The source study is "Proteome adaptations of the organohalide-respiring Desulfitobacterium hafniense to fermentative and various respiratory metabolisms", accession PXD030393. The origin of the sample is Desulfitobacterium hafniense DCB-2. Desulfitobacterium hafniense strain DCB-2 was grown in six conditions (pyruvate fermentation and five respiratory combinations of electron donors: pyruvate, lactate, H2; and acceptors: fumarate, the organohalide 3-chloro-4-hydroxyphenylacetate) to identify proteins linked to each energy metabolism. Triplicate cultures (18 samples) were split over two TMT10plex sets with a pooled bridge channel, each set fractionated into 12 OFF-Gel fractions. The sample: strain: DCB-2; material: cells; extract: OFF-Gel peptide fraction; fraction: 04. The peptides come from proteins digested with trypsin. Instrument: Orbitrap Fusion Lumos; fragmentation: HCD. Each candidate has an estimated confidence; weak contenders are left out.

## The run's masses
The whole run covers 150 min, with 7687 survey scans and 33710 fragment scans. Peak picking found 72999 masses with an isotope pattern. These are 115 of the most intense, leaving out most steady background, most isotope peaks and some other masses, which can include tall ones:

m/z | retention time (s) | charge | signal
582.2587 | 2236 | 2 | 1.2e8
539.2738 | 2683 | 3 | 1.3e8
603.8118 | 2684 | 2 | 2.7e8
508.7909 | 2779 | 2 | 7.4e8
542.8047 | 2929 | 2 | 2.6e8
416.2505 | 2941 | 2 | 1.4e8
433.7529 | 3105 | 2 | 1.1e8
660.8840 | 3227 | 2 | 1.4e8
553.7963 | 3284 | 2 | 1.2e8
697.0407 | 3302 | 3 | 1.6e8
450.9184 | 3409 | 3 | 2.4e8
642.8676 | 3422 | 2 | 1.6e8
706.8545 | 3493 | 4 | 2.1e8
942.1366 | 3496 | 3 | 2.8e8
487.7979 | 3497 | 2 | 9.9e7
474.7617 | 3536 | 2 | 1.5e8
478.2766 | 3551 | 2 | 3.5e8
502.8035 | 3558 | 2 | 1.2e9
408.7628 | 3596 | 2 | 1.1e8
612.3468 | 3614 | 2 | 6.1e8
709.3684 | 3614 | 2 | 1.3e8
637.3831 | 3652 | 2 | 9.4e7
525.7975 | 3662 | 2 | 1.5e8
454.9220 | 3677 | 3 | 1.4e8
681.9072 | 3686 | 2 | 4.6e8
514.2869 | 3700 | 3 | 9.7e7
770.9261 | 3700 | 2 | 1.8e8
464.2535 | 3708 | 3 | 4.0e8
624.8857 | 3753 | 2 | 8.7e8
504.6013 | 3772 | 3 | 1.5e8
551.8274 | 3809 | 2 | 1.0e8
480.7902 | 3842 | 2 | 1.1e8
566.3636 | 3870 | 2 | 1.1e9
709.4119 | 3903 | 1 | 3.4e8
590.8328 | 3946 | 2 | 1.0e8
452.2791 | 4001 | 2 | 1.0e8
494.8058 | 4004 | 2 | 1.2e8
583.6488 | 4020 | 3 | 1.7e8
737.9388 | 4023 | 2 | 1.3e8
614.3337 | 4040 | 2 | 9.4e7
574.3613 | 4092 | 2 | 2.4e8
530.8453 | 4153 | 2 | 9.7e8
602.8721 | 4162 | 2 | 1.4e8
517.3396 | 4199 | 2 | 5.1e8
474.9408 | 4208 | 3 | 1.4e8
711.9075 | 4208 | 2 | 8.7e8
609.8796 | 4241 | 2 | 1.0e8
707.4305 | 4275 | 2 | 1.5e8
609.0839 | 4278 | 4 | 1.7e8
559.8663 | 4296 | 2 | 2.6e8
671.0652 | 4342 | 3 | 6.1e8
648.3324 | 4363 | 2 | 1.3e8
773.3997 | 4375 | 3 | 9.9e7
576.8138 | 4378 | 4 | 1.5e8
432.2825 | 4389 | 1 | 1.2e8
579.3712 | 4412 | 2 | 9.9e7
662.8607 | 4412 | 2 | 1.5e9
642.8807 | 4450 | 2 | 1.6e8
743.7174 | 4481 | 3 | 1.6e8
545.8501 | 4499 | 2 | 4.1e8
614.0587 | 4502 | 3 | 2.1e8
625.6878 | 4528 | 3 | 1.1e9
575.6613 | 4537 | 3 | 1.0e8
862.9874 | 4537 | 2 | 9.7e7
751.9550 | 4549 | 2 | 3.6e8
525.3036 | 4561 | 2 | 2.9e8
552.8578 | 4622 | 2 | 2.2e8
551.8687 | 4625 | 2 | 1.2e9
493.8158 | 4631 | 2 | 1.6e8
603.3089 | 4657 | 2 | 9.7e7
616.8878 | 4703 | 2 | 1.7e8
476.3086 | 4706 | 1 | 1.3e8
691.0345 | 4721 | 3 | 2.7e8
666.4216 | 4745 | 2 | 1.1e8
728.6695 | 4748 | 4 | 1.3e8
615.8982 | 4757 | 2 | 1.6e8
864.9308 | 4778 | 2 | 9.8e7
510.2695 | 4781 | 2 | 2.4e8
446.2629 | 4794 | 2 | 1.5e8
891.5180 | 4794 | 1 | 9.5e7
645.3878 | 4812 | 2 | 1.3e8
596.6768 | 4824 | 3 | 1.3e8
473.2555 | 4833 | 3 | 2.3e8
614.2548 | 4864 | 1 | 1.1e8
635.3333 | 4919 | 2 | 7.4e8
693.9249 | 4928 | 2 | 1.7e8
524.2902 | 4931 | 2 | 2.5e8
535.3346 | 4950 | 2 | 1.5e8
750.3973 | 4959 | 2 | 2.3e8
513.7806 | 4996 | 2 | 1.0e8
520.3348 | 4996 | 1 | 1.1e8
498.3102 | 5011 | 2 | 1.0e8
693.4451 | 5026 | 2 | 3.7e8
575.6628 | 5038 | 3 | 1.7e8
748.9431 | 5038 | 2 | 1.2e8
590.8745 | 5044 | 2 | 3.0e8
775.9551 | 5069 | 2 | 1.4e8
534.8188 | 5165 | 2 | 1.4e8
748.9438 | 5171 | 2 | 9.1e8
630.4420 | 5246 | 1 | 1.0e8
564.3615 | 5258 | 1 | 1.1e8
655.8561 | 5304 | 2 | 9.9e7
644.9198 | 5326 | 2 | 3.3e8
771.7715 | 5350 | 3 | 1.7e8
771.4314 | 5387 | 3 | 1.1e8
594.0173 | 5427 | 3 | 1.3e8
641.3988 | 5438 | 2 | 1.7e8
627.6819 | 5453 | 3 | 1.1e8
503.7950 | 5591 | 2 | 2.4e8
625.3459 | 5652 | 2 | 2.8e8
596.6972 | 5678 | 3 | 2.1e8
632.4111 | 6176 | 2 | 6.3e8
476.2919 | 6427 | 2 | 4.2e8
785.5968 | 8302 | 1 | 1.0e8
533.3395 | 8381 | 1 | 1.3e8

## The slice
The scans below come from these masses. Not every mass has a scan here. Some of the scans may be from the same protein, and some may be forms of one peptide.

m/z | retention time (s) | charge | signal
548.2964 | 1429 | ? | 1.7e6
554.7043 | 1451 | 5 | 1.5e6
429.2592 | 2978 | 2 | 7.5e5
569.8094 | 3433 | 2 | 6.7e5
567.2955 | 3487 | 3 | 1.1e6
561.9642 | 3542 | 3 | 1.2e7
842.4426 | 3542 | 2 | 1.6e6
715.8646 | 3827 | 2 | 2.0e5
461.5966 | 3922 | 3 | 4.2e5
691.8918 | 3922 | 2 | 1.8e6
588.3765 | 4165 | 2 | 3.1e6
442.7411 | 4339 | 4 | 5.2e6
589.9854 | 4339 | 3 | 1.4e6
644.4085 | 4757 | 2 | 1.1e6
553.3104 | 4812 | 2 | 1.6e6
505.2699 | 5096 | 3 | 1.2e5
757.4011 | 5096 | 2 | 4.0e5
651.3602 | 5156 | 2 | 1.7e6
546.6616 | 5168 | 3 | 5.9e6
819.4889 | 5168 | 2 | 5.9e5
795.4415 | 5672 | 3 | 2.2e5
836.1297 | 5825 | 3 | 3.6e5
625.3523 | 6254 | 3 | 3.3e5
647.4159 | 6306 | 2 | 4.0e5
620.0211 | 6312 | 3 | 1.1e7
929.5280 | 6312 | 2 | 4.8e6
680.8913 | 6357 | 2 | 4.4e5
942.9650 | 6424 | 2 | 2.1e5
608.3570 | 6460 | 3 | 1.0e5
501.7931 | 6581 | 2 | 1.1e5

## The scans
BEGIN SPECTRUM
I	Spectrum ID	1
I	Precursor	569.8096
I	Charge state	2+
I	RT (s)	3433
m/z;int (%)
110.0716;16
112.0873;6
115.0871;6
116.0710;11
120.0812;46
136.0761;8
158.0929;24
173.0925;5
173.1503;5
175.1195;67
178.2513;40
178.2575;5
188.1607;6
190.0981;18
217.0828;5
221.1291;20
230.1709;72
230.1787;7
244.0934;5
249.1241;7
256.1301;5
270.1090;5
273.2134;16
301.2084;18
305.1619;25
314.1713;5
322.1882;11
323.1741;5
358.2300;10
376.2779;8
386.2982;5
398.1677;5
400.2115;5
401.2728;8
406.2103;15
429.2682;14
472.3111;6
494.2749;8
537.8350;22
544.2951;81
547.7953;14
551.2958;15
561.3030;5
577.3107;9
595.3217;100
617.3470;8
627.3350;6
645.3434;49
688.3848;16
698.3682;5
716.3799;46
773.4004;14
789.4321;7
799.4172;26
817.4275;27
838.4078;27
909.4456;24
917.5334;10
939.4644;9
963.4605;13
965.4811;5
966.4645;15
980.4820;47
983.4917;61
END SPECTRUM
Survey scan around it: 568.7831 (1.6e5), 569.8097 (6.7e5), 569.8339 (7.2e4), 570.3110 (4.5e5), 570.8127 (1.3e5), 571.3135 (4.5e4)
Fragment ions: 175.1195 -> y1 +R, 322.1882 -> y2 +F, 494.2749 -> y4 +AT, 595.3217 -> y5 +T, 838.4078 -> y8 +GAD, 301.2084 -> b1 +[TMT6plex]-A, 358.2300 -> b2 +G, 429.2682 -> b3 +A, 544.2951 -> b4 +D, 645.3434 -> b5 +T, 716.3799 -> b6 +A, 817.4275 -> b7 +T, 158.0929 -> y1-NH3, 305.1619 -> y2-NH3, 406.2103 -> y3-NH3, 577.3107 -> y5-H2O, 627.3350 -> b5-H2O, 698.3682 -> b6-H2O, 799.4172 -> b7-H2O, 273.2134 -> a1, 401.2728 -> a3, 617.3470 -> a5, 688.3848 -> a6, 789.4321 -> a7, 173.0925 -> internal TA, 217.0828 -> internal DT, 221.1291 -> internal TF-CO, 244.0934 -> internal GAD, 249.1241 -> internal TF, 112.0873 -> Imm-R-NH3, 120.0812 -> Imm-F, 230.1709 -> whole tag
Putative IDs:
1) [TMT6plex]-AGADTATFR (prob. 99%)
From: Ig domain protein group 2 domain protein (Dhaf_4728, B8FYX1)

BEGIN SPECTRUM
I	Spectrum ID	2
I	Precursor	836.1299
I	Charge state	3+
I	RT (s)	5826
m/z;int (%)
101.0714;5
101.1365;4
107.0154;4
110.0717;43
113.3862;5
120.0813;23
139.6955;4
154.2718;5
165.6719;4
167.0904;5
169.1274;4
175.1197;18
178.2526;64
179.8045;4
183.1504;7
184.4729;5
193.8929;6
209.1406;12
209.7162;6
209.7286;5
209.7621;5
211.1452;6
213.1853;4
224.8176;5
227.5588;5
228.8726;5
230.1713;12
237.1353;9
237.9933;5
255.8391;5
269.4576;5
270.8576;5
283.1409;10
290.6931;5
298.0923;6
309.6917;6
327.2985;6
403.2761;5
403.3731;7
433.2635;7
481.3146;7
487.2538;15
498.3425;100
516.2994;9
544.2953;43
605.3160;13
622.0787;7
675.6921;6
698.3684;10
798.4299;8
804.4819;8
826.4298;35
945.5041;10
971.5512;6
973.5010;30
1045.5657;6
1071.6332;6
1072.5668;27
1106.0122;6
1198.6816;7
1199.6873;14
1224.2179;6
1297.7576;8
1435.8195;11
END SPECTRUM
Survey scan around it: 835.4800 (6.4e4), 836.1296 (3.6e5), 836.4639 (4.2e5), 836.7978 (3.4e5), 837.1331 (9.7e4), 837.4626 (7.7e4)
Fragment ions: 175.1197 -> y1 +R, 498.3425 -> y4 +PLL, 971.5512 -> y9, 1198.6816 -> y11 +QV, 1297.7576 -> y12 +V, 544.2953 -> b3 +[TMT6plex]-EGQ, 698.3684 -> b5 +PG, 826.4298 -> b6 +Q, 973.5010 -> b7 +F, 1072.5668 -> b8 +V, 605.3160 -> b9(2+) +H, 481.3146 -> y4-NH3, 516.2994 -> a3, 798.4299 -> a6, 945.5041 -> a7, 183.1504 -> internal PL-CO, 209.1406 -> internal VH-CO, 211.1452 -> internal PL, 237.1353 -> internal VH, 283.1409 -> internal GQP, 101.0714 -> Imm-Q, 110.0717 -> Imm-H, 120.0813 -> Imm-F, 230.1713 -> whole tag
Putative IDs:
1) [TMT6plex]-EGQPGQFVHVQVSTGIDPLLR (prob. 60%)
2) [TMT6plex]-EGQPGQFVHVQVSTGLDPLLR (prob. 40%)
I/L variants: identical fragment masses.
From: Oxidoreductase FAD/NAD(P)-binding domain protein (Dhaf_4015, B8FT09)

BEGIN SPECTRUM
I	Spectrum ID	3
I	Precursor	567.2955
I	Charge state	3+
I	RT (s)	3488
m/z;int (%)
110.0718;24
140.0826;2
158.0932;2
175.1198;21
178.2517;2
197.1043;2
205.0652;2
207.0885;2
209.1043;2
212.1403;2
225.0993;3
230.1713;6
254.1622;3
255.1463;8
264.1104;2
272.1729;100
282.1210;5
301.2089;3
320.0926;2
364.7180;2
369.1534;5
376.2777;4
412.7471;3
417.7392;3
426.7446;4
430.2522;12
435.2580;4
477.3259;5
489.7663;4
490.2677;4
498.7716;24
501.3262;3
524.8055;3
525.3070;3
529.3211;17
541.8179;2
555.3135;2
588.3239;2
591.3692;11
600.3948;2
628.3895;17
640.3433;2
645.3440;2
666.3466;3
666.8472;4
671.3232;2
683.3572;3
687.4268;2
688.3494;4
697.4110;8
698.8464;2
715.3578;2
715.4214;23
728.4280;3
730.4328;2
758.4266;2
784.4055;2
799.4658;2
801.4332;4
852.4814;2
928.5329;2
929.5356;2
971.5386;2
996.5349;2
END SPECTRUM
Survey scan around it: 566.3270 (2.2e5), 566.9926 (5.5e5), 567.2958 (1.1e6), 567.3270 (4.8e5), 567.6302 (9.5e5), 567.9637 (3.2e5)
Fragment ions: none
Putative IDs: no confident match

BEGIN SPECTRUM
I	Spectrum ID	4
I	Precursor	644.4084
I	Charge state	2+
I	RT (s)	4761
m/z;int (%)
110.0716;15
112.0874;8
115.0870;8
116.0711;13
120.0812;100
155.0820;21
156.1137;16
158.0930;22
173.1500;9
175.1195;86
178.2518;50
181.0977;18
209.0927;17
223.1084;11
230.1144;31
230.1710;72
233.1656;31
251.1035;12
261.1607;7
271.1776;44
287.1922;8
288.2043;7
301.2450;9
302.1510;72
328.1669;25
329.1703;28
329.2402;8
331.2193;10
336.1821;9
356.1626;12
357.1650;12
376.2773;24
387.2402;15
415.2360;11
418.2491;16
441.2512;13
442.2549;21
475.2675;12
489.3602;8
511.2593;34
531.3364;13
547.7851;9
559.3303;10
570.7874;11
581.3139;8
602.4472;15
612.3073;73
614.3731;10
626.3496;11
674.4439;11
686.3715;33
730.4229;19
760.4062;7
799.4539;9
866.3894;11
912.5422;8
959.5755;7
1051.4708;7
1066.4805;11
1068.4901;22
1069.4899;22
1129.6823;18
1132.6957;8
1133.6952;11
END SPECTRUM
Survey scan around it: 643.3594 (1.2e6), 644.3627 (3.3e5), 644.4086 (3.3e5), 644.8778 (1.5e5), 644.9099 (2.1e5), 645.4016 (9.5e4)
Fragment ions: 376.2773 -> y1 +K[TMT6plex], 489.3602 -> y2 +L, 602.4472 -> y3 +I, 287.1922 -> b1 +[TMT6plex]-G, 686.3715 -> b5, 799.4539 -> b6 +I, 912.5422 -> b7 +L, 230.1710 -> whole tag
Putative IDs:
1) [TMT6plex]-GGQVDILK[TMT6plex] (prob. 90%)
From: Ribosome biogenesis GTPase A (Dhaf_3753, B8FRK9)

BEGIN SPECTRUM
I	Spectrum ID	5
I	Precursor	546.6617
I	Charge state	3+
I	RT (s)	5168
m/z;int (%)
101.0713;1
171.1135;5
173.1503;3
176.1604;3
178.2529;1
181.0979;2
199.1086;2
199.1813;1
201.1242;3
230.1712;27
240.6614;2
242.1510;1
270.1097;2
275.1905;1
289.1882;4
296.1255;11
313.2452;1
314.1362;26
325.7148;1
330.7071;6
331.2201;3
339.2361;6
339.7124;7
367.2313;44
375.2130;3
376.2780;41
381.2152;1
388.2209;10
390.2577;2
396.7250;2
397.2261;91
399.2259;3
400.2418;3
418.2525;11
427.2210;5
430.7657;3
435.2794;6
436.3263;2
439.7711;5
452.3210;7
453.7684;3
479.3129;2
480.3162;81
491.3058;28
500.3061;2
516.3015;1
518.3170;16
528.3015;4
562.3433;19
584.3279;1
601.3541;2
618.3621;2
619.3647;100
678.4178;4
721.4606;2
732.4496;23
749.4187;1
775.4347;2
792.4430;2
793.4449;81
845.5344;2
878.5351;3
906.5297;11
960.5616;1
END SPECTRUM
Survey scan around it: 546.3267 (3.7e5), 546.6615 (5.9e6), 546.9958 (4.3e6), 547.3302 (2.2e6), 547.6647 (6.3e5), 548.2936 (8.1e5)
Fragment ions: 376.2780 -> y1 +K[TMT6plex], 491.3058 -> y2 +D, 562.3433 -> y3 +A, 619.3647 -> y4 +G, 732.4496 -> y5 +L, 845.5344 -> y6 +I, 960.5616 -> y7 +D, 367.2313 -> b1 +[TMT6plex]-H, 480.3162 -> b2 +L, 240.6614 -> b2(2+), 289.1882 -> b3(2+) +P, 678.4178 -> b4 +T, 339.7124 -> b4(2+), 793.4449 -> b5 +D, 397.2261 -> b5(2+), 906.5297 -> b6 +I, 453.7684 -> b6(2+), 601.3541 -> y4-H2O, 330.7071 -> b4-H2O(2+), 775.4347 -> b5-H2O, 388.2209 -> b5-H2O(2+), 339.2361 -> a1, 452.3210 -> a2, 878.5351 -> a6, 171.1135 -> internal LG, 181.0979 -> internal PT-H2O, 199.1086 -> internal PT, 242.1510 -> internal LGA, 296.1255 -> internal PTD-H2O, 314.1362 -> internal PTD, 399.2259 -> internal DILG, 427.2210 -> internal LPTD, 230.1712 -> whole tag
Putative IDs:
1) [TMT6plex]-HLPTDILGADK[TMT6plex] (prob. 99%)
From: Sigma54 specific transcriptional regulator, Fis family (Dhaf_1900, B8FQQ1)

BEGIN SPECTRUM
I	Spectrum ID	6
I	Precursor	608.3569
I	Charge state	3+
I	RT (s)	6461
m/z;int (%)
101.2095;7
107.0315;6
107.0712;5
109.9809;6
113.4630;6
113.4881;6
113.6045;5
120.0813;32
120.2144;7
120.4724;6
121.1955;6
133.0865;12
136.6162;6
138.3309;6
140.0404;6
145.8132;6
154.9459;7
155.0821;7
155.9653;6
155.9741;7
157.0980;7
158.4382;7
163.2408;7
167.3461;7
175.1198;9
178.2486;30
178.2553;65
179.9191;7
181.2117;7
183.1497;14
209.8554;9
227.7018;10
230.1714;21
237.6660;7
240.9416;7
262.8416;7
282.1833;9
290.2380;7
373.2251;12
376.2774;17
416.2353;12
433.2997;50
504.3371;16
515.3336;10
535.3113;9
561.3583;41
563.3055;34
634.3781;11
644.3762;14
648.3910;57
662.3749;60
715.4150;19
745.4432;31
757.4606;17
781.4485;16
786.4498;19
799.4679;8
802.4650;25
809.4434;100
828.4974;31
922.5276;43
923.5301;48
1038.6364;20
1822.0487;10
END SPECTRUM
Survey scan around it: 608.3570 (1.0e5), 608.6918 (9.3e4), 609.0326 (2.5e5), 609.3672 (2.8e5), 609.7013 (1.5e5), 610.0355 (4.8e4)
Fragment ions: 376.2774 -> y1 +K[TMT6plex], 433.2997 -> y2 +G, 504.3371 -> y3 +A, 561.3583 -> y4 +G, 648.3910 -> y5 +S, 745.4432 -> y6 +P, 373.2251 -> y6(2+), 802.4650 -> y7 +G, 416.2353 -> b2 +[TMT6plex]-GE, 563.3055 -> b3 +F, 662.3749 -> b4 +V, 809.4434 -> b5 +F, 922.5276 -> b6 +L, 535.3113 -> a3, 634.3781 -> a4, 781.4485 -> a5, 155.0821 -> internal GP, 157.0980 -> internal VG, 120.0813 -> Imm-F, 230.1714 -> whole tag, 923.5301 -> b6 M+1
Putative IDs:
1) [TMT6plex]-GEFVFLVGPSGAGK[TMT6plex] (prob. 99%)
From: Cell division ATP-binding protein FtsE (ftsE, B8FYY5)
Another precursor seems to contribute: [TMT6plex]-GGLTTGAPIALEIINR (3+, m/z 609.03): 175.1198 -> y1, 515.3336 -> y4, 644.3762 -> y5, 757.4606 -> y6, 828.4974 -> y7, 1038.6364 -> y9

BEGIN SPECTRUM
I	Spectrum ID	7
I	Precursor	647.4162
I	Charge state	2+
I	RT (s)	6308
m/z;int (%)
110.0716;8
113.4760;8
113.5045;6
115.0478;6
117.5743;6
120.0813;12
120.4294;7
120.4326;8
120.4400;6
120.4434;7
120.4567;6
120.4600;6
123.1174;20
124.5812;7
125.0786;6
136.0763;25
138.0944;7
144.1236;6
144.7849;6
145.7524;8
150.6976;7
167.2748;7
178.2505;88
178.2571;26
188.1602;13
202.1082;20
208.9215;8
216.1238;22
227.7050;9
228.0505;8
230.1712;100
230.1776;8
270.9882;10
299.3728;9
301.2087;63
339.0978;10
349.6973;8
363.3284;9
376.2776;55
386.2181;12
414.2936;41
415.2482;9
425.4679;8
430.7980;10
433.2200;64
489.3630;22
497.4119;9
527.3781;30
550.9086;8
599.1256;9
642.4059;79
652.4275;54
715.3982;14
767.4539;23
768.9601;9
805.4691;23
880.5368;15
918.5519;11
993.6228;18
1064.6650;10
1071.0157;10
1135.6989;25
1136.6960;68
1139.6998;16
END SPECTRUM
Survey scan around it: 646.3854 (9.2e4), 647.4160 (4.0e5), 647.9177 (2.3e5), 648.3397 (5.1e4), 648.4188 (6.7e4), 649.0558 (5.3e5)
Fragment ions: 376.2776 -> y1 +K[TMT6plex], 489.3630 -> y2 +L, 652.4275 -> y3 +Y, 767.4539 -> y4 +N[Deamidated], 880.5368 -> y5 +L, 993.6228 -> y6 +L, 301.2087 -> b1 +[TMT6plex]-A, 414.2936 -> b2 +L, 527.3781 -> b3 +L, 642.4059 -> b4 +N[Deamidated], 805.4691 -> b5 +Y, 918.5519 -> b6 +L, 136.0763 -> Imm-Y, 230.1712 -> whole tag
Putative IDs:
1) [TMT6plex]-ALLN[Deamidated]YLK[TMT6plex] (prob. 99%)
From: Small ribosomal subunit protein uS15 (rpsO, Q24UJ1)

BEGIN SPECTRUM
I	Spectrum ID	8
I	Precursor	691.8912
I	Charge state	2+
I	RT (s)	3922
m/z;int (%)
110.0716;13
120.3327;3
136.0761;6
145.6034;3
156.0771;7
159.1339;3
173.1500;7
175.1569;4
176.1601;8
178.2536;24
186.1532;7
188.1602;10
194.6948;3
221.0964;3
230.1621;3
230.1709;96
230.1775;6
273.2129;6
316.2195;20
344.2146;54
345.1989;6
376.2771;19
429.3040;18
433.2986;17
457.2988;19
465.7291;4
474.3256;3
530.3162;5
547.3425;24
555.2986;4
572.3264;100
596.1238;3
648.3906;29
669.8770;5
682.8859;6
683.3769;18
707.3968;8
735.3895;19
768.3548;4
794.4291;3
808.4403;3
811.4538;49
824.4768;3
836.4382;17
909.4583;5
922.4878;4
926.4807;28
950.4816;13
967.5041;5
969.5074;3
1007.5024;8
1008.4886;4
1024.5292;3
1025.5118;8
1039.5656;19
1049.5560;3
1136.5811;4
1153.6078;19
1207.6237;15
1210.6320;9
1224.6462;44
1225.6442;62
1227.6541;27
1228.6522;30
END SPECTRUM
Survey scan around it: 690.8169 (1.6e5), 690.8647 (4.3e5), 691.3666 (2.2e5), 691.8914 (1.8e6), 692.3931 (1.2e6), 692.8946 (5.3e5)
Fragment ions: 376.2771 -> y1 +K[TMT6plex], 433.2986 -> y2 +G, 547.3425 -> y3 +N, 648.3906 -> y4 +T, 811.4538 -> y5 +Y, 926.4807 -> y6 +D, 1039.5656 -> y7 +I, 344.2146 -> b1 +[TMT6plex]-N, 457.2988 -> b2 +I, 572.3264 -> b3 +D, 735.3895 -> b4 +Y, 836.4382 -> b5 +T, 950.4816 -> b6 +N, 1007.5024 -> b7 +G, 530.3162 -> y3-NH3, 794.4291 -> y5-NH3, 909.4583 -> y6-NH3, 555.2986 -> b3-NH3, 316.2195 -> a1, 429.3040 -> a2, 707.3968 -> a4, 808.4403 -> a5, 922.4878 -> a6, 682.8859 -> precursor-H2O(2+), 683.3769 -> precursor-NH3(2+), 136.0761 -> Imm-Y, 230.1709 -> whole tag
Putative IDs:
1) [TMT6plex]-NIDYTNGK[TMT6plex] (prob. 99%)
From: Glycosyl transferase family 2 (Dhaf_4188, B8FTV3)

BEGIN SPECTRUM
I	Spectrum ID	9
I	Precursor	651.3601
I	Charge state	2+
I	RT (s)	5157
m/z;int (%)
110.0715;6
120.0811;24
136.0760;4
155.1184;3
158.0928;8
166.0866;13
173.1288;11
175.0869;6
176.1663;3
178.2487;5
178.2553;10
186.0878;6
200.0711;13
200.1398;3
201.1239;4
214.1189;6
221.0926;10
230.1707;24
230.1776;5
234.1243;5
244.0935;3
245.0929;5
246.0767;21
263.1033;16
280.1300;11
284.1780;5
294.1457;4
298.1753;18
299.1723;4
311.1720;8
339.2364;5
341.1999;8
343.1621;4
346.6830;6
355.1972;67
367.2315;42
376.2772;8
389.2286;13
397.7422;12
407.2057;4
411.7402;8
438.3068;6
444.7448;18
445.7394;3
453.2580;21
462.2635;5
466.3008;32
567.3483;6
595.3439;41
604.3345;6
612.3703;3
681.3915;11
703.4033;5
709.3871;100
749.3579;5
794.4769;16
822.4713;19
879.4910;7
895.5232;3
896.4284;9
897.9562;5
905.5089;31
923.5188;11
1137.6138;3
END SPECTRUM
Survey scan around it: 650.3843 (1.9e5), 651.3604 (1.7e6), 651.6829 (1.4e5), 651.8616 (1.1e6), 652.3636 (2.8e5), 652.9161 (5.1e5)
Fragment ions: 166.0866 -> y1 +F, 280.1300 -> y2 +N, 367.2315 -> b1 +[TMT6plex]-H, 466.3008 -> b2 +V, 595.3439 -> b3 +E, 709.3871 -> b4 +N, 355.1972 -> b4(2+), 822.4713 -> b5 +I, 411.7402 -> b5(2+), 923.5188 -> b6 +T, 462.2635 -> b6(2+), 263.1033 -> y2-NH3, 346.6830 -> b4-NH3(2+), 905.5089 -> b6-H2O, 453.2580 -> b6-H2O(2+), 339.2364 -> a1, 438.3068 -> a2, 567.3483 -> a3, 681.3915 -> a4, 794.4769 -> a5, 895.5232 -> a6, 173.1288 -> internal TV-CO, 201.1239 -> internal TV, 214.1189 -> internal VN, 244.0935 -> internal EN, 343.1621 -> internal VEN, 110.0715 -> Imm-H, 120.0811 -> Imm-F, 230.1707 -> whole tag
Putative IDs:
1) [TMT6plex]-HVENITVNF (prob. 99%)
From: Formate--tetrahydrofolate ligase 2 (fhs2, Q24ZZ8)

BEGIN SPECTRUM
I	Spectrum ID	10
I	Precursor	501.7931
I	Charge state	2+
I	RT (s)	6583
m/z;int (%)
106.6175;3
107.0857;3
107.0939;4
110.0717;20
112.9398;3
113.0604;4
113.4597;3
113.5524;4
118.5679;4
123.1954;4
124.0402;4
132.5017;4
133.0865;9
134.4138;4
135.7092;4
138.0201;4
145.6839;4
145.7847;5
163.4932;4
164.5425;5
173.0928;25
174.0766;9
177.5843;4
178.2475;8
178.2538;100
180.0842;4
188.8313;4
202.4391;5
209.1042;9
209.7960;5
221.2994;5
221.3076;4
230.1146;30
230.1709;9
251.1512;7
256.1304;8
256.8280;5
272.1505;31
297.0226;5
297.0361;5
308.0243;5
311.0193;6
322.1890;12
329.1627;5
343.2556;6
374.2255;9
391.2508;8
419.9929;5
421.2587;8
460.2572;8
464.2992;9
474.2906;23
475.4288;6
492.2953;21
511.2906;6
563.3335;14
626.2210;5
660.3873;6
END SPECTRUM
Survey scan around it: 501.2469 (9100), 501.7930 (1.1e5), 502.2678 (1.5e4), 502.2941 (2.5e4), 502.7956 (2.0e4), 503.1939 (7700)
Fragment ions: none
Putative IDs: unidentified

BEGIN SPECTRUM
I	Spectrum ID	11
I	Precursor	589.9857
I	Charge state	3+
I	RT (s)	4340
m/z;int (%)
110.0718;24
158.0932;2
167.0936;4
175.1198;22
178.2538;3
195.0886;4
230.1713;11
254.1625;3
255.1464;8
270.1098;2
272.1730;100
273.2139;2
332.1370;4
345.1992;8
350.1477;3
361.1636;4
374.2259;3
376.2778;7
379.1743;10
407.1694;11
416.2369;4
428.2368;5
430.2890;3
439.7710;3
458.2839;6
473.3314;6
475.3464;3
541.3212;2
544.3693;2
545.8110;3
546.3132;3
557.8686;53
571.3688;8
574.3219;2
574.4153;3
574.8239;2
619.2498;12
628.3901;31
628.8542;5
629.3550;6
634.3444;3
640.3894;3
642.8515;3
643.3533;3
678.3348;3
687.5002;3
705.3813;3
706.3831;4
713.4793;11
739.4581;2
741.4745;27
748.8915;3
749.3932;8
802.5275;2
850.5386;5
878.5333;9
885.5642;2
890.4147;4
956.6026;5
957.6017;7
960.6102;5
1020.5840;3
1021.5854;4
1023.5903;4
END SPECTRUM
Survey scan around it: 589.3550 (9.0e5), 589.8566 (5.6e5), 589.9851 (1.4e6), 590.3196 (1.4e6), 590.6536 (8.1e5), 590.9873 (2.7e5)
Fragment ions: 175.1198 -> y1 +R, 272.1730 -> y2 +P, 678.3348 -> y6, 890.4147 -> y8 +PD, 345.1992 -> b1 +[TMT6plex]-D, 458.2839 -> b2 +L, 571.3688 -> b3 +L, 628.3901 -> b4 +G, 741.4745 -> b5 +L, 878.5333 -> b6 +H, 439.7710 -> b6(2+), 545.8110 -> b8(2+) +PD, 574.3219 -> b9(2+) +G, 642.8515 -> b10(2+) +H, 748.8915 -> b12(2+) +PD, 158.0932 -> y1-NH3, 254.1625 -> y2-H2O, 255.1464 -> y2-NH3, 430.2890 -> a2, 713.4793 -> a5, 850.5386 -> a6, 167.0936 -> internal GH-CO, 195.0886 -> internal GH, 270.1098 -> internal PDG, 350.1477 -> internal HPD, 407.1694 -> internal HPDG, 619.2498 -> internal PDGHPD, 110.0718 -> Imm-H, 230.1713 -> whole tag, 546.3132 -> b8(2+) M+1, 574.8239 -> b9(2+) M+1, 643.3533 -> b10(2+) M+1
Putative IDs:
1) [TMT6plex]-DLLGLHPDGHPDPR (prob. 99%)
From: NADH dehydrogenase (Ubiquinone) 30 kDa subunit (Dhaf_4284, B8FUL9)

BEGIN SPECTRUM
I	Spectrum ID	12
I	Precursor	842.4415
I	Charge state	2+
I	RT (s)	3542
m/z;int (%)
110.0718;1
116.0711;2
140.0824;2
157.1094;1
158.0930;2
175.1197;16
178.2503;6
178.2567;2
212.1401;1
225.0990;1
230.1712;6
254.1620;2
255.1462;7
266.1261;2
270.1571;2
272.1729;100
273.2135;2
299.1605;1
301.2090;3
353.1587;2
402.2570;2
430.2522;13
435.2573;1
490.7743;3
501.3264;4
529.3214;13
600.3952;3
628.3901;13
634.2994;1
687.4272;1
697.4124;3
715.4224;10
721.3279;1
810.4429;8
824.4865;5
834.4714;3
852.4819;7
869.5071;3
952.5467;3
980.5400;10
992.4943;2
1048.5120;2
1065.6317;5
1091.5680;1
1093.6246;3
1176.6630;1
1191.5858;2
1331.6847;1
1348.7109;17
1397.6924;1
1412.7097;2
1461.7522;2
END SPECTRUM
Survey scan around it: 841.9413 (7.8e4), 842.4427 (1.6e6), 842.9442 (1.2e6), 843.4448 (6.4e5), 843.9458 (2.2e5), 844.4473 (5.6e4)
Fragment ions: 175.1197 -> y1 +R, 272.1729 -> y2 +P, 301.2090 -> b1 +[TMT6plex]-A, 430.2522 -> b2 +E, 529.3214 -> b3 +V, 628.3901 -> b4 +V, 715.4224 -> b5 +S, 852.4819 -> b6 +H, 980.5400 -> b7 +Q, 490.7743 -> b7(2+), 1093.6246 -> b8 +I, 1412.7097 -> b11 +M[Oxidation]GD, 157.1094 -> y1-H2O, 158.0930 -> y1-NH3, 254.1620 -> y2-H2O, 255.1462 -> y2-NH3, 992.4943 -> y9-CH4SO, 1091.5680 -> y10-CH4SO, 697.4124 -> b5-H2O, 834.4714 -> b6-H2O, 1176.6630 -> b9-CH4SO, 1348.7109 -> b11-CH4SO, 273.2135 -> a1, 402.2570 -> a2, 501.3264 -> a3, 600.3952 -> a4, 687.4272 -> a5, 824.4865 -> a6, 952.5467 -> a7, 1065.6317 -> a8, 810.4429 -> precursor-CH4SO(2+), 225.0990 -> internal SH, 266.1261 -> internal HQ, 353.1587 -> internal SHQ, 110.0718 -> Imm-H, 230.1712 -> whole tag
Putative IDs:
1) [TMT6plex]-AEVVSHQIM[Oxidation]GDPR (prob. 99%)
From: Oxidoreductase FAD/NAD(P)-binding domain protein (Dhaf_4015, B8FT09)

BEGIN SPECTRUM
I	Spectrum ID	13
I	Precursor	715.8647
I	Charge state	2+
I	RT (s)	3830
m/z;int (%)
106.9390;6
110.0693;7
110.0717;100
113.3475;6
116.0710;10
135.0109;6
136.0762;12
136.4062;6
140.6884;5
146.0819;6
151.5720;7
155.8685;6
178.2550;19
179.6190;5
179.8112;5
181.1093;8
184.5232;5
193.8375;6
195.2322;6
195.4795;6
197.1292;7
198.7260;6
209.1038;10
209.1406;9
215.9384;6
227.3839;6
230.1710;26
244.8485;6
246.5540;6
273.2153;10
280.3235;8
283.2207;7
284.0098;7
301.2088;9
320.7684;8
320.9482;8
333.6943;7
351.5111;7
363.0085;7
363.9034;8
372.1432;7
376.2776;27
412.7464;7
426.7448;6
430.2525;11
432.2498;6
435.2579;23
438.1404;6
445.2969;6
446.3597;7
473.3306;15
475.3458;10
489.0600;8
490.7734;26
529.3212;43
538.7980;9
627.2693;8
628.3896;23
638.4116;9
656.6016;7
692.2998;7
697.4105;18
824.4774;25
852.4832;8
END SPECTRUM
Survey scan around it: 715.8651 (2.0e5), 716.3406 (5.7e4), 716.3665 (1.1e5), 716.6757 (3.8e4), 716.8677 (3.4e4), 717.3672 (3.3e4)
Relative to scan 12, this peptide measures about 253.15 Da lighter. Shared peaks include that scan's b1, b2, b3, b4, b6 and b7(2+).
Fragment ions: 301.2088 -> b1 +[TMT6plex]-A, 430.2525 -> b2 +E, 529.3212 -> b3 +V, 628.3896 -> b4 +V, 852.4832 -> b6 +SH, 426.7448 -> b6(2+), 490.7734 -> b7(2+) +Q, 697.4105 -> b5-H2O, 538.7980 -> b8-NH3(2+), 273.2153 -> a1, 110.0717 -> Imm-H, 230.1710 -> whole tag
Putative IDs:
1) [TMT6plex]-AEVVSHQIM[Oxidation]GD (prob. 98%)
From: Oxidoreductase FAD/NAD(P)-binding domain protein (Dhaf_4015, B8FT09)

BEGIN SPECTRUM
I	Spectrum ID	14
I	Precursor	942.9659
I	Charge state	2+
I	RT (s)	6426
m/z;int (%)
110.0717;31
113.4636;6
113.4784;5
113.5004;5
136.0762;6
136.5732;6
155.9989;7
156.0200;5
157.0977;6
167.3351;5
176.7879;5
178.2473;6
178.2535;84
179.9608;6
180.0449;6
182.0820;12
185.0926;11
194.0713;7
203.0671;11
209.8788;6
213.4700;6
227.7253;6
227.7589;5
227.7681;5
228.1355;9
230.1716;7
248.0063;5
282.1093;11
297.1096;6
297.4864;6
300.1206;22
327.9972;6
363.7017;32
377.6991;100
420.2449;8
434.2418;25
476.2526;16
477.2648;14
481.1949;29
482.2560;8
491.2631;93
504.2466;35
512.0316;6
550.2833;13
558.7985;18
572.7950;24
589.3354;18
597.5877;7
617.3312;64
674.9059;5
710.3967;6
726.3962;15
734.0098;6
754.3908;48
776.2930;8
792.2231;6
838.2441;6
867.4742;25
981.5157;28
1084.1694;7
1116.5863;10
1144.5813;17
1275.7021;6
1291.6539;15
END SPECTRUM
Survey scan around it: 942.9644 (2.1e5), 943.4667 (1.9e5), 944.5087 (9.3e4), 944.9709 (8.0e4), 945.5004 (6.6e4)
Fragment ions: 182.0820 -> y1 +Y, 297.1096 -> y2 +D, 481.1949 -> y4 +PS, 504.2466 -> b2 +[TMT6plex]-NC[Carbamidomethyl], 617.3312 -> b3 +L, 754.3908 -> b4 +H, 867.4742 -> b5 +L, 981.5157 -> b6 +N, 491.2631 -> b6(2+), 1144.5813 -> b7 +Y, 572.7950 -> b7(2+), 1291.6539 -> b8 +F, 482.2560 -> b6-H2O(2+), 476.2526 -> a2, 589.3354 -> a3, 726.3962 -> a4, 1116.5863 -> a7, 157.0977 -> internal PS-CO, 185.0926 -> internal PS, 203.0671 -> internal SD, 228.1355 -> internal LN, 282.1093 -> internal PSD-H2O, 300.1206 -> internal PSD, 110.0717 -> Imm-H, 136.0762 -> Imm-Y, 230.1716 -> whole tag
Putative IDs:
1) [TMT6plex]-NC[Carbamidomethyl]LHLNYFLPSDY (prob. 99%)
From: Rhamnan synthesis F (Dhaf_4462, B8FVR3)

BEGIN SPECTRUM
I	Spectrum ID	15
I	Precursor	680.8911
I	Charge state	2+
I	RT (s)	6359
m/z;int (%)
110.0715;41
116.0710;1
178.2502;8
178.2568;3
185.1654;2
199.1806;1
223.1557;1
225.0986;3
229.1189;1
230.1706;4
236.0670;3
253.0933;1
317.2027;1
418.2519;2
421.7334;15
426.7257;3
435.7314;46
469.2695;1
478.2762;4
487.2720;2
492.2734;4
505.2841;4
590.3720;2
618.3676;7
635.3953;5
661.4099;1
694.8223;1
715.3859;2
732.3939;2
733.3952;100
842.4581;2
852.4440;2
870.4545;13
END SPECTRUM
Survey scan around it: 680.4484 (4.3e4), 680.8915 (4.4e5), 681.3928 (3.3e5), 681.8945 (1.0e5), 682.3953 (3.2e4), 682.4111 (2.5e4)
Fragment ions: 317.2027 -> b1 +[TMT6plex]-S, 418.2519 -> b2 +T, 505.2841 -> b3 +S, 618.3676 -> b4 +L, 733.3952 -> b5 +D, 870.4545 -> b6 +H, 435.7314 -> b6(2+), 492.2734 -> b7(2+) +I, 487.2720 -> b3-H2O, 715.3859 -> b5-H2O, 852.4440 -> b6-H2O, 426.7257 -> b6-H2O(2+), 590.3720 -> a4, 842.4581 -> a6, 225.0986 -> internal DH-CO, 229.1189 -> internal LD, 253.0933 -> internal DH, 110.0715 -> Imm-H, 230.1706 -> whole tag
Putative IDs:
1) [TMT6plex]-STSLDHIIVF (prob. 99%)
From: Ig domain protein group 2 domain protein (Dhaf_4728, B8FYX1)

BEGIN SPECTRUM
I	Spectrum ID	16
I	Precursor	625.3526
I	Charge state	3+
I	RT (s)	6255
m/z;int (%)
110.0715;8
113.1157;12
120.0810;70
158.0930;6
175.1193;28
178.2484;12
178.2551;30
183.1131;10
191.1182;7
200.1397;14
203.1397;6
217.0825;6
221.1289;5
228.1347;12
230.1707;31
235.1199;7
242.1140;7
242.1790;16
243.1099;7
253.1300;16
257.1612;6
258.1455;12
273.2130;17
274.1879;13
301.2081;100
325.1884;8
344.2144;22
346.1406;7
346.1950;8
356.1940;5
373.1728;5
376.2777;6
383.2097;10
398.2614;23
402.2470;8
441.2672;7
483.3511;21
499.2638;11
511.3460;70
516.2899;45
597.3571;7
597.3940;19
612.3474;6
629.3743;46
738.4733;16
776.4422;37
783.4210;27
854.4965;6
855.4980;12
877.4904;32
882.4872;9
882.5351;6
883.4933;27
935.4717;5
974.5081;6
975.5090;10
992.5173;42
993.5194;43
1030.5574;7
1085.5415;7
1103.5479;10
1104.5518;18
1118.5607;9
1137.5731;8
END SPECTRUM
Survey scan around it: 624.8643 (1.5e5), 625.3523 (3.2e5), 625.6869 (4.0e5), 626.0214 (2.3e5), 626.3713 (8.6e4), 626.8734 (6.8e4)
Fragment ions: none
Putative IDs: unassigned

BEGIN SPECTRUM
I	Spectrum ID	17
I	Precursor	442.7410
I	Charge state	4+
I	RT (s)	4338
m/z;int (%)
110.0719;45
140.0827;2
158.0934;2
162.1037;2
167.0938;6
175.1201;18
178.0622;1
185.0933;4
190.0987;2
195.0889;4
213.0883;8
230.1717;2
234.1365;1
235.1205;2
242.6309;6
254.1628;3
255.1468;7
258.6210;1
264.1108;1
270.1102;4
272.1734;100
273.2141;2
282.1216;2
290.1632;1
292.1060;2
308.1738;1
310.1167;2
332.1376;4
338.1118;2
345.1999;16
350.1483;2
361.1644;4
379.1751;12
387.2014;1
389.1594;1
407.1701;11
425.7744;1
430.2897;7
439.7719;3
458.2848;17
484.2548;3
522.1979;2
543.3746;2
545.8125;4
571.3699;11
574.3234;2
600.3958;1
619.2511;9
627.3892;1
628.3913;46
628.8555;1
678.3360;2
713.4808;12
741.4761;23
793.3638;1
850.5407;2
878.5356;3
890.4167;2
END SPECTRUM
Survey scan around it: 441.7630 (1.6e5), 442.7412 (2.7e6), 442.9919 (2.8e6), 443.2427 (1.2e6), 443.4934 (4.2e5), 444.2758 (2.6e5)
Same neutral mass as scan 11, in a different charge state and at about the same time. Shared peaks include scan 11's b6, b6(2+), b8(2+), b9(2+), y1, y2, y6 and y8.
Fragment ions: 175.1201 -> y1 +R, 272.1734 -> y2 +P, 387.2014 -> y3 +D, 484.2548 -> y4 +P, 242.6309 -> y4(2+), 678.3360 -> y6 +GH, 793.3638 -> y7 +D, 890.4167 -> y8 +P, 345.1999 -> b1 +[TMT6plex]-D, 458.2848 -> b2 +L, 571.3699 -> b3 +L, 628.3913 -> b4 +G, 741.4761 -> b5 +L, 878.5356 -> b6 +H, 439.7719 -> b6(2+), 545.8125 -> b8(2+) +PD, 574.3234 -> b9(2+) +G, 158.0934 -> y1-NH3, 254.1628 -> y2-H2O, 255.1468 -> y2-NH3, 430.2897 -> a2, 543.3746 -> a3, 600.3958 -> a4, 713.4808 -> a5, 850.5407 -> a6, 167.0938 -> internal GH-CO, 185.0933 -> internal PD-CO, 195.0889 -> internal GH, 213.0883 -> internal PD, 235.1205 -> internal HP, 270.1102 -> internal PDG, 308.1738 -> internal GLH, 310.1167 -> internal DGH, 350.1483 -> internal HPD, 407.1701 -> internal HPDG, 619.2511 -> internal PDGHPD, 110.0719 -> Imm-H, 230.1717 -> whole tag
Putative IDs:
1) [TMT6plex]-DLLGLHPDGHPDPR (prob. 99%)
From: NADH dehydrogenase (Ubiquinone) 30 kDa subunit (Dhaf_4284, B8FUL9)

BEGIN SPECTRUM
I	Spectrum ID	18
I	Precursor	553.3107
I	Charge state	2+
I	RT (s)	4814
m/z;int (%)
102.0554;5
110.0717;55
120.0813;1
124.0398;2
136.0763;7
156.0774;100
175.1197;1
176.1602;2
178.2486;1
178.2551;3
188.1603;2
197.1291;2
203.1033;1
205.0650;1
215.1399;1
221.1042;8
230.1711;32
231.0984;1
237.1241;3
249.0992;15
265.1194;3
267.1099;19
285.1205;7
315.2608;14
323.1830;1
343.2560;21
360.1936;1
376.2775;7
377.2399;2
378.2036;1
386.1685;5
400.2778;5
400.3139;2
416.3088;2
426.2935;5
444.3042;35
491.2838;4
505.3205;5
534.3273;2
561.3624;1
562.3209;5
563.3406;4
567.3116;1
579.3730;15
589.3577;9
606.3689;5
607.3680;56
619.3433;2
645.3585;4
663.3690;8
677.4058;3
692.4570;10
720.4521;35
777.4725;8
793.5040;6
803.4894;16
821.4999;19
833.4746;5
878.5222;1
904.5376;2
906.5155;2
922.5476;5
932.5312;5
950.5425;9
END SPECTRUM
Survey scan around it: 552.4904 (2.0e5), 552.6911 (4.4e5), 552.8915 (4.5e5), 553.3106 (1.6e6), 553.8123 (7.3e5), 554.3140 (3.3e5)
Fragment ions: 156.0774 -> y1 +H, 285.1205 -> y2 +E, 386.1685 -> y3 +T, 343.2560 -> b1 +[TMT6plex]-I, 444.3042 -> b2 +T, 607.3680 -> b3 +Y, 720.4521 -> b4 +L, 821.4999 -> b5 +T, 950.5425 -> b6 +E, 267.1099 -> y2-H2O, 426.2935 -> b2-H2O, 589.3577 -> b3-H2O, 803.4894 -> b5-H2O, 932.5312 -> b6-H2O, 315.2608 -> a1, 416.3088 -> a2, 579.3730 -> a3, 692.4570 -> a4, 793.5040 -> a5, 922.5476 -> a6, 197.1291 -> internal LT-H2O, 203.1033 -> internal TE-CO, 215.1399 -> internal LT, 231.0984 -> internal TE, 237.1241 -> internal TY-CO, 265.1194 -> internal TY, 360.1936 -> internal TYL-H2O, 378.2036 -> internal TYL, 102.0554 -> Imm-E, 110.0717 -> Imm-H, 136.0763 -> Imm-Y, 230.1711 -> whole tag
Putative IDs:
1) [TMT6plex]-ITYLTEH (prob. 99%)
From: Small ribosomal subunit protein uS15 (rpsO, Q24UJ1)

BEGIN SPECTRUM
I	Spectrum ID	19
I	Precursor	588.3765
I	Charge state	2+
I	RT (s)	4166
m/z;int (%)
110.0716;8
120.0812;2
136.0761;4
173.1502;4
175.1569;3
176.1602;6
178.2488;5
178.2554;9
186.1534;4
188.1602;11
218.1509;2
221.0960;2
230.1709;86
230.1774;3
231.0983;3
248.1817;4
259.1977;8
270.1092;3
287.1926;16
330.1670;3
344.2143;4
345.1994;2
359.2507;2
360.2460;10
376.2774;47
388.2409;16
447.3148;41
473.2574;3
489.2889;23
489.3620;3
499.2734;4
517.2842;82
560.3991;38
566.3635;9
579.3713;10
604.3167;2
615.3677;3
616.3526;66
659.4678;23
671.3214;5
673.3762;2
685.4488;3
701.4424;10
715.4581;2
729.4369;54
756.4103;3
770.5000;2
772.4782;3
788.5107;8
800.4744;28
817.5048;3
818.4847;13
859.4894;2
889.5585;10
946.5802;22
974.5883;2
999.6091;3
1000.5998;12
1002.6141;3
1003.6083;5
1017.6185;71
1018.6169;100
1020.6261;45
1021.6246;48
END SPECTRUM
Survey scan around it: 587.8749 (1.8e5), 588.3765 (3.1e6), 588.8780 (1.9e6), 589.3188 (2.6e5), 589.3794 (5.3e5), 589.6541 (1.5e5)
Fragment ions: 376.2774 -> y1 +K[TMT6plex], 447.3148 -> y2 +A, 560.3991 -> y3 +L, 659.4678 -> y4 +V, 788.5107 -> y5 +E, 889.5585 -> y6 +T, 287.1926 -> b1 +[TMT6plex]-G, 388.2409 -> b2 +T, 517.2842 -> b3 +E, 616.3526 -> b4 +V, 729.4369 -> b5 +L, 800.4744 -> b6 +A, 359.2507 -> y1-NH3, 770.5000 -> y5-H2O, 499.2734 -> b3-H2O, 259.1977 -> a1, 360.2460 -> a2, 489.2889 -> a3, 701.4424 -> a5, 772.4782 -> a6, 579.3713 -> precursor-H2O(2+), 231.0983 -> internal TE, 330.1670 -> internal TEV, 230.1709 -> whole tag
Putative IDs:
1) [TMT6plex]-GTEVLAK[TMT6plex] (prob. 99%)
From: Oxidoreductase FAD/NAD(P)-binding domain protein (Dhaf_4015, B8FT09)

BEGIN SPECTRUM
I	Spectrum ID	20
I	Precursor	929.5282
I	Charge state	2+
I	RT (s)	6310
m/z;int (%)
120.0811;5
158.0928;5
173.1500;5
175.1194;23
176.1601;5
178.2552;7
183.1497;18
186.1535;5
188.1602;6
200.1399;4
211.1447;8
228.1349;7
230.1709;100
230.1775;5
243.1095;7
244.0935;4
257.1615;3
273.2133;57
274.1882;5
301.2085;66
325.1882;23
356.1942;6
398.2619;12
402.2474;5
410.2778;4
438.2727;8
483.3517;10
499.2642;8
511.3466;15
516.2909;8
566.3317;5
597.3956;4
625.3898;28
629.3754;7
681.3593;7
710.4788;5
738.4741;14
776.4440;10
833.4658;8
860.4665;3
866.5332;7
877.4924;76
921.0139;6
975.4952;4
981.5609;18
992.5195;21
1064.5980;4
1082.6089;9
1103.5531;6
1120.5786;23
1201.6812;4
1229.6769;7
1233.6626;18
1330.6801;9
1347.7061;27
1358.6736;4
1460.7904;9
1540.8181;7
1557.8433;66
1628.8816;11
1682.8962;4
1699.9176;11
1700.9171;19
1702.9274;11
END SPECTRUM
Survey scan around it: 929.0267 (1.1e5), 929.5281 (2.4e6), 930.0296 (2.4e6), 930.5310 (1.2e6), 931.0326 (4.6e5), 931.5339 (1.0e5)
Fragment ions: 175.1194 -> y1 +R, 274.1882 -> y2 +V, 402.2474 -> y3 +Q, 516.2909 -> y4 +N, 629.3754 -> y5 +L, 776.4440 -> y6 +F, 877.4924 -> y7 +T, 992.5195 -> y8 +D, 1120.5786 -> y9 +Q, 1233.6626 -> y10 +L, 1347.7061 -> y11 +N, 1460.7904 -> y12 +I, 1557.8433 -> y13 +P, 301.2085 -> b1 +[TMT6plex]-A, 398.2619 -> b2 +P, 511.3466 -> b3 +I, 625.3898 -> b4 +N, 738.4741 -> b5 +L, 866.5332 -> b6 +Q, 981.5609 -> b7 +D, 1082.6089 -> b8 +T, 1229.6769 -> b9 +F, 158.0928 -> y1-NH3, 257.1615 -> y2-NH3, 499.2642 -> y4-NH3, 860.4665 -> y7-NH3, 975.4952 -> y8-NH3, 1103.5531 -> y9-NH3, 1330.6801 -> y11-NH3, 1540.8181 -> y13-NH3, 1064.5980 -> b8-H2O, 273.2133 -> a1, 483.3517 -> a3, 597.3956 -> a4, 710.4788 -> a5, 1201.6812 -> a9, 921.0139 -> precursor-NH3(2+), 183.1497 -> internal PI-CO, 200.1399 -> internal IN-CO, 211.1447 -> internal PI, 228.1349 -> internal IN, 243.1095 -> internal NQ, 244.0935 -> internal QD, 325.1882 -> internal PIN, 356.1942 -> internal NLQ, 438.2727 -> internal PINL, 566.3317 -> internal PINLQ, 681.3593 -> internal PINLQD, 120.0811 -> Imm-F, 230.1709 -> whole tag
Putative IDs:
1) [TMT6plex]-APINLQDTFLNQVR (prob. 99%)
From: RNA-binding protein Hfq (hfq, B8FWE3)

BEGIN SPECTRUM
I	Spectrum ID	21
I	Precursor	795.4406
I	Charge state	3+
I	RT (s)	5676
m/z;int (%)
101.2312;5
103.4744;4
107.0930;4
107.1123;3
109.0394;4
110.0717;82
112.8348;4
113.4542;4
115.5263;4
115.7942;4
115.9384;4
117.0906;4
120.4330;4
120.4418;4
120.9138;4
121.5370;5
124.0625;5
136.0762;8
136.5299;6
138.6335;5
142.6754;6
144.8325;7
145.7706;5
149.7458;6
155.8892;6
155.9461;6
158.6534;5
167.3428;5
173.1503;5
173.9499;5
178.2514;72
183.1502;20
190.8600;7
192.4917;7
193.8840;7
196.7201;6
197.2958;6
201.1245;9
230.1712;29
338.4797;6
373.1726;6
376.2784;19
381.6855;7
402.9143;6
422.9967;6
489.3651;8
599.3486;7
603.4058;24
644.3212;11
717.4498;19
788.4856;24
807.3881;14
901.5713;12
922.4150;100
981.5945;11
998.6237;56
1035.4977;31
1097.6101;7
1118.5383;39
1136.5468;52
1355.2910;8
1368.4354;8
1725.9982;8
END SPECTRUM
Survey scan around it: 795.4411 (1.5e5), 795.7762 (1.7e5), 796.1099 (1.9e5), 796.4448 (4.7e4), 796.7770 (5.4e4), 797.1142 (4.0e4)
Fragment ions: 376.2784 -> y1 +K[TMT6plex], 489.3651 -> y2 +L, 603.4058 -> y3 +N, 717.4498 -> y4 +N, 788.4856 -> y5 +A, 901.5713 -> y6 +L, 998.6237 -> y7 +P, 644.3212 -> b4, 807.3881 -> b5 +Y, 922.4150 -> b6 +D, 1035.4977 -> b7 +I, 1136.5468 -> b8 +T, 981.5945 -> y7-NH3, 1118.5383 -> b8-H2O, 110.0717 -> Imm-H, 136.0762 -> Imm-Y, 230.1712 -> whole tag
Putative IDs:
1) [TMT6plex]-DQNGYDITHLPLANNLK[TMT6plex] (prob. 99%)
From: Ig domain protein group 2 domain protein (Dhaf_4728, B8FYX1)

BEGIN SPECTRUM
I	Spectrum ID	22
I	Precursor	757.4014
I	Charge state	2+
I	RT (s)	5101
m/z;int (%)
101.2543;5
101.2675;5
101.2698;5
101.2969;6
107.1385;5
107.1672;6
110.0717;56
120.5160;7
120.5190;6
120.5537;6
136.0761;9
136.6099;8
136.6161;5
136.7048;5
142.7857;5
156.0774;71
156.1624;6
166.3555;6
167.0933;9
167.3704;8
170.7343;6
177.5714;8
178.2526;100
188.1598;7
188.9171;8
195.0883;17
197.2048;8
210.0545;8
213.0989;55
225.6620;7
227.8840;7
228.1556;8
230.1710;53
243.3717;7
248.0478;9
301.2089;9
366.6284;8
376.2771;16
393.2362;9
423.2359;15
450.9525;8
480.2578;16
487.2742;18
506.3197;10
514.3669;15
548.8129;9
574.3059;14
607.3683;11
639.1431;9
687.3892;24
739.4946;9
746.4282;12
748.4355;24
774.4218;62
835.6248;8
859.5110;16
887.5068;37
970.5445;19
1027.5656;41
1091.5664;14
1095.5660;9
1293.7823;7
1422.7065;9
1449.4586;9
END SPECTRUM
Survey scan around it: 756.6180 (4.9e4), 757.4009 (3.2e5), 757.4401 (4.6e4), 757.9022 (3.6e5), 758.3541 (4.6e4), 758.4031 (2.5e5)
Fragment ions: 156.0774 -> y1 +H, 213.0989 -> y2 +G, 423.2359 -> y4 +PL, 480.2578 -> y5 +G, 301.2089 -> b1 +[TMT6plex]-A, 487.2742 -> b3 +GE, 574.3059 -> b4 +S, 687.3892 -> b5 +L, 774.4218 -> b6 +S, 887.5068 -> b7 +L, 1091.5664 -> b9 +M[Oxidation]G, 195.0883 -> y2-H2O, 970.5445 -> b8-CH4SO, 1027.5656 -> b9-CH4SO, 746.4282 -> a6, 859.5110 -> a7, 110.0717 -> Imm-H, 230.1710 -> whole tag
Putative IDs:
1) [TMT6plex]-AGESLSLM[Oxidation]GPLGH (prob. 99%)
From: Oxidoreductase FAD/NAD(P)-binding domain protein (Dhaf_4015, B8FT09)

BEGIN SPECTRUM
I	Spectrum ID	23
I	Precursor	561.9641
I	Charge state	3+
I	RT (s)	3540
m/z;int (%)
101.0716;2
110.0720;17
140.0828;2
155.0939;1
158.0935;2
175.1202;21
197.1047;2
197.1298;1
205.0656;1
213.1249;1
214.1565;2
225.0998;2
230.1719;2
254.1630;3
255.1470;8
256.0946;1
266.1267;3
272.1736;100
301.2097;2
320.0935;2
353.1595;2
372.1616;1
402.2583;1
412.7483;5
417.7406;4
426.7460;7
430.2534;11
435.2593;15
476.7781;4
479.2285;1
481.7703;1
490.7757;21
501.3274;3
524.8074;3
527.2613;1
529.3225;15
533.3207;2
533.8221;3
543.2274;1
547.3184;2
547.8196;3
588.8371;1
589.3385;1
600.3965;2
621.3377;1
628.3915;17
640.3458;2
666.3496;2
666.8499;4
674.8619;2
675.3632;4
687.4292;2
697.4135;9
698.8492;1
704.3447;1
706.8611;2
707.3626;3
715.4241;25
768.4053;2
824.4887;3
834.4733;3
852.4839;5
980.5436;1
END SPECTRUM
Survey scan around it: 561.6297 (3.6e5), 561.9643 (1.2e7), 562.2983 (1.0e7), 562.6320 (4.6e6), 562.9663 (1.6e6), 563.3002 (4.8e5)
Same neutral mass as scan 12, at another charge and at about the same time. The peaks in common include that scan's b3, b4, b5, b6, b7, b7(2+), y1 and y2.
Fragment ions: 175.1202 -> y1 +R, 272.1736 -> y2 +P, 704.3447 -> y6, 301.2097 -> b1 +[TMT6plex]-A, 430.2534 -> b2 +E, 529.3225 -> b3 +V, 628.3915 -> b4 +V, 715.4241 -> b5 +S, 852.4839 -> b6 +H, 426.7460 -> b6(2+), 980.5436 -> b7 +Q, 490.7757 -> b7(2+), 547.3184 -> b8(2+) +I, 706.8611 -> b11(2+) +M[Oxidation]GD, 158.0935 -> y1-NH3, 254.1630 -> y2-H2O, 255.1470 -> y2-NH3, 527.2613 -> y5-CH4SO, 768.4053 -> y7-CH4SO, 697.4135 -> b5-H2O, 834.4733 -> b6-H2O, 417.7406 -> b6-H2O(2+), 481.7703 -> b7-H2O(2+), 640.3458 -> b10-H2O(2+), 402.2583 -> a2, 501.3274 -> a3, 600.3965 -> a4, 687.4292 -> a5, 824.4887 -> a6, 197.1047 -> internal SH-CO, 205.0656 -> internal M[Oxidation]G, 225.0998 -> internal SH, 266.1267 -> internal HQ, 320.0935 -> internal M[Oxidation]GD, 353.1595 -> internal SHQ, 101.0716 -> Imm-Q, 110.0720 -> Imm-H, 230.1719 -> whole tag, 547.8196 -> b8(2+) M+1
Putative IDs:
1) [TMT6plex]-AEVVSHQIM[Oxidation]GDPR (prob. 99%)
From: Oxidoreductase FAD/NAD(P)-binding domain protein (Dhaf_4015, B8FT09)

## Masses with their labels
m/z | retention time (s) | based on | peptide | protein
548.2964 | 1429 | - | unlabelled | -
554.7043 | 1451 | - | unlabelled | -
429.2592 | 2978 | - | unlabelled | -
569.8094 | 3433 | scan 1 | [TMT6plex]-AGADTATFR | Ig domain protein group 2 domain protein (B8FYX1)
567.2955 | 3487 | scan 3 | unlabelled | -
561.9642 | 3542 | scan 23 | [TMT6plex]-AEVVSHQIM[Oxidation]GDPR | Oxidoreductase FAD/NAD(P)-binding domain protein (B8FT09)
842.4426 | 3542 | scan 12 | [TMT6plex]-AEVVSHQIM[Oxidation]GDPR | Oxidoreductase FAD/NAD(P)-binding domain protein (B8FT09)
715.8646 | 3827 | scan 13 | [TMT6plex]-AEVVSHQIM[Oxidation]GD | Oxidoreductase FAD/NAD(P)-binding domain protein (B8FT09)
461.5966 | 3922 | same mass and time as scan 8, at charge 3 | [TMT6plex]-NIDYTNGK[TMT6plex] | Glycosyl transferase family 2 (B8FTV3)
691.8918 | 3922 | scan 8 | [TMT6plex]-NIDYTNGK[TMT6plex] | Glycosyl transferase family 2 (B8FTV3)
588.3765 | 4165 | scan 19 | [TMT6plex]-GTEVLAK[TMT6plex] | Oxidoreductase FAD/NAD(P)-binding domain protein (B8FT09)
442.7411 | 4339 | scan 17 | [TMT6plex]-DLLGLHPDGHPDPR | NADH dehydrogenase (Ubiquinone) 30 kDa subunit (B8FUL9)
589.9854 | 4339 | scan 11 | [TMT6plex]-DLLGLHPDGHPDPR | NADH dehydrogenase (Ubiquinone) 30 kDa subunit (B8FUL9)
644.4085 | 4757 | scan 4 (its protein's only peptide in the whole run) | [TMT6plex]-GGQVDILK[TMT6plex] | Ribosome biogenesis GTPase A (B8FRK9) (rests on one peptide)
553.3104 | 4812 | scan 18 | [TMT6plex]-ITYLTEH | rpsO
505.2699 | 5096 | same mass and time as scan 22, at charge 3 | [TMT6plex]-AGESLSLM[Oxidation]GPLGH | Oxidoreductase FAD/NAD(P)-binding domain protein (B8FT09)
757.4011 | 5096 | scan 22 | [TMT6plex]-AGESLSLM[Oxidation]GPLGH | Oxidoreductase FAD/NAD(P)-binding domain protein (B8FT09)
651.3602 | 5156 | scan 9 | [TMT6plex]-HVENITVNF | fhs2
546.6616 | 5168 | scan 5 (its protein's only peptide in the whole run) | [TMT6plex]-HLPTDILGADK[TMT6plex] | Sigma54 specific transcriptional regulator, Fis family (B8FQQ1) (rests on one peptide)
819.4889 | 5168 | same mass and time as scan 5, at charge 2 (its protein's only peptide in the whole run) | [TMT6plex]-HLPTDILGADK[TMT6plex] | Sigma54 specific transcriptional regulator, Fis family (B8FQQ1) (rests on one peptide)
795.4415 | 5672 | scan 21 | [TMT6plex]-DQNGYDITHLPLANNLK[TMT6plex] | Ig domain protein group 2 domain protein (B8FYX1)
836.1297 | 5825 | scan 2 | [TMT6plex]-EGQPGQFVHVQVSTGIDPLLR (I or L uncertain) | Oxidoreductase FAD/NAD(P)-binding domain protein (B8FT09)
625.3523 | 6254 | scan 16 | unlabelled | -
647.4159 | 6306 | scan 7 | [TMT6plex]-ALLN[Deamidated]YLK[TMT6plex] | rpsO
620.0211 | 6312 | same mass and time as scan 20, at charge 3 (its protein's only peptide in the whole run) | [TMT6plex]-APINLQDTFLNQVR | hfq (rests on one peptide)
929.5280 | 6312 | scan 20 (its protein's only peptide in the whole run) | [TMT6plex]-APINLQDTFLNQVR | hfq (rests on one peptide)
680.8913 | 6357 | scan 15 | [TMT6plex]-STSLDHIIVF | Ig domain protein group 2 domain protein (B8FYX1)
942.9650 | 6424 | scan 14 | [TMT6plex]-NC[Carbamidomethyl]LHLNYFLPSDY | Rhamnan synthesis F (B8FVR3)
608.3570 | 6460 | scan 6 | [TMT6plex]-GEFVFLVGPSGAGK[TMT6plex] | ftsE
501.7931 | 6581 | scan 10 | unlabelled | -

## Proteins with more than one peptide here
- Scans 1, 15 and 21: 3 peptides of Ig domain protein group 2 domain protein (Dhaf_4728, B8FYX1). These scans cover residues 300-309, 432-440 and 571-587 of its 640 residues.
- Scans 2, 12, 13, 19, 22 and 23: 5 peptides of Oxidoreductase FAD/NAD(P)-binding domain protein (Dhaf_4015, B8FT09). These scans cover residues 5-17, 32-52, 77-83 and 86-98 of its 273 residues.
- Scans 7 and 18: 2 peptides of Small ribosomal subunit protein uS15 (rpsO, Q24UJ1). These scans cover residues 35-41 and 64-70 of its 88 residues.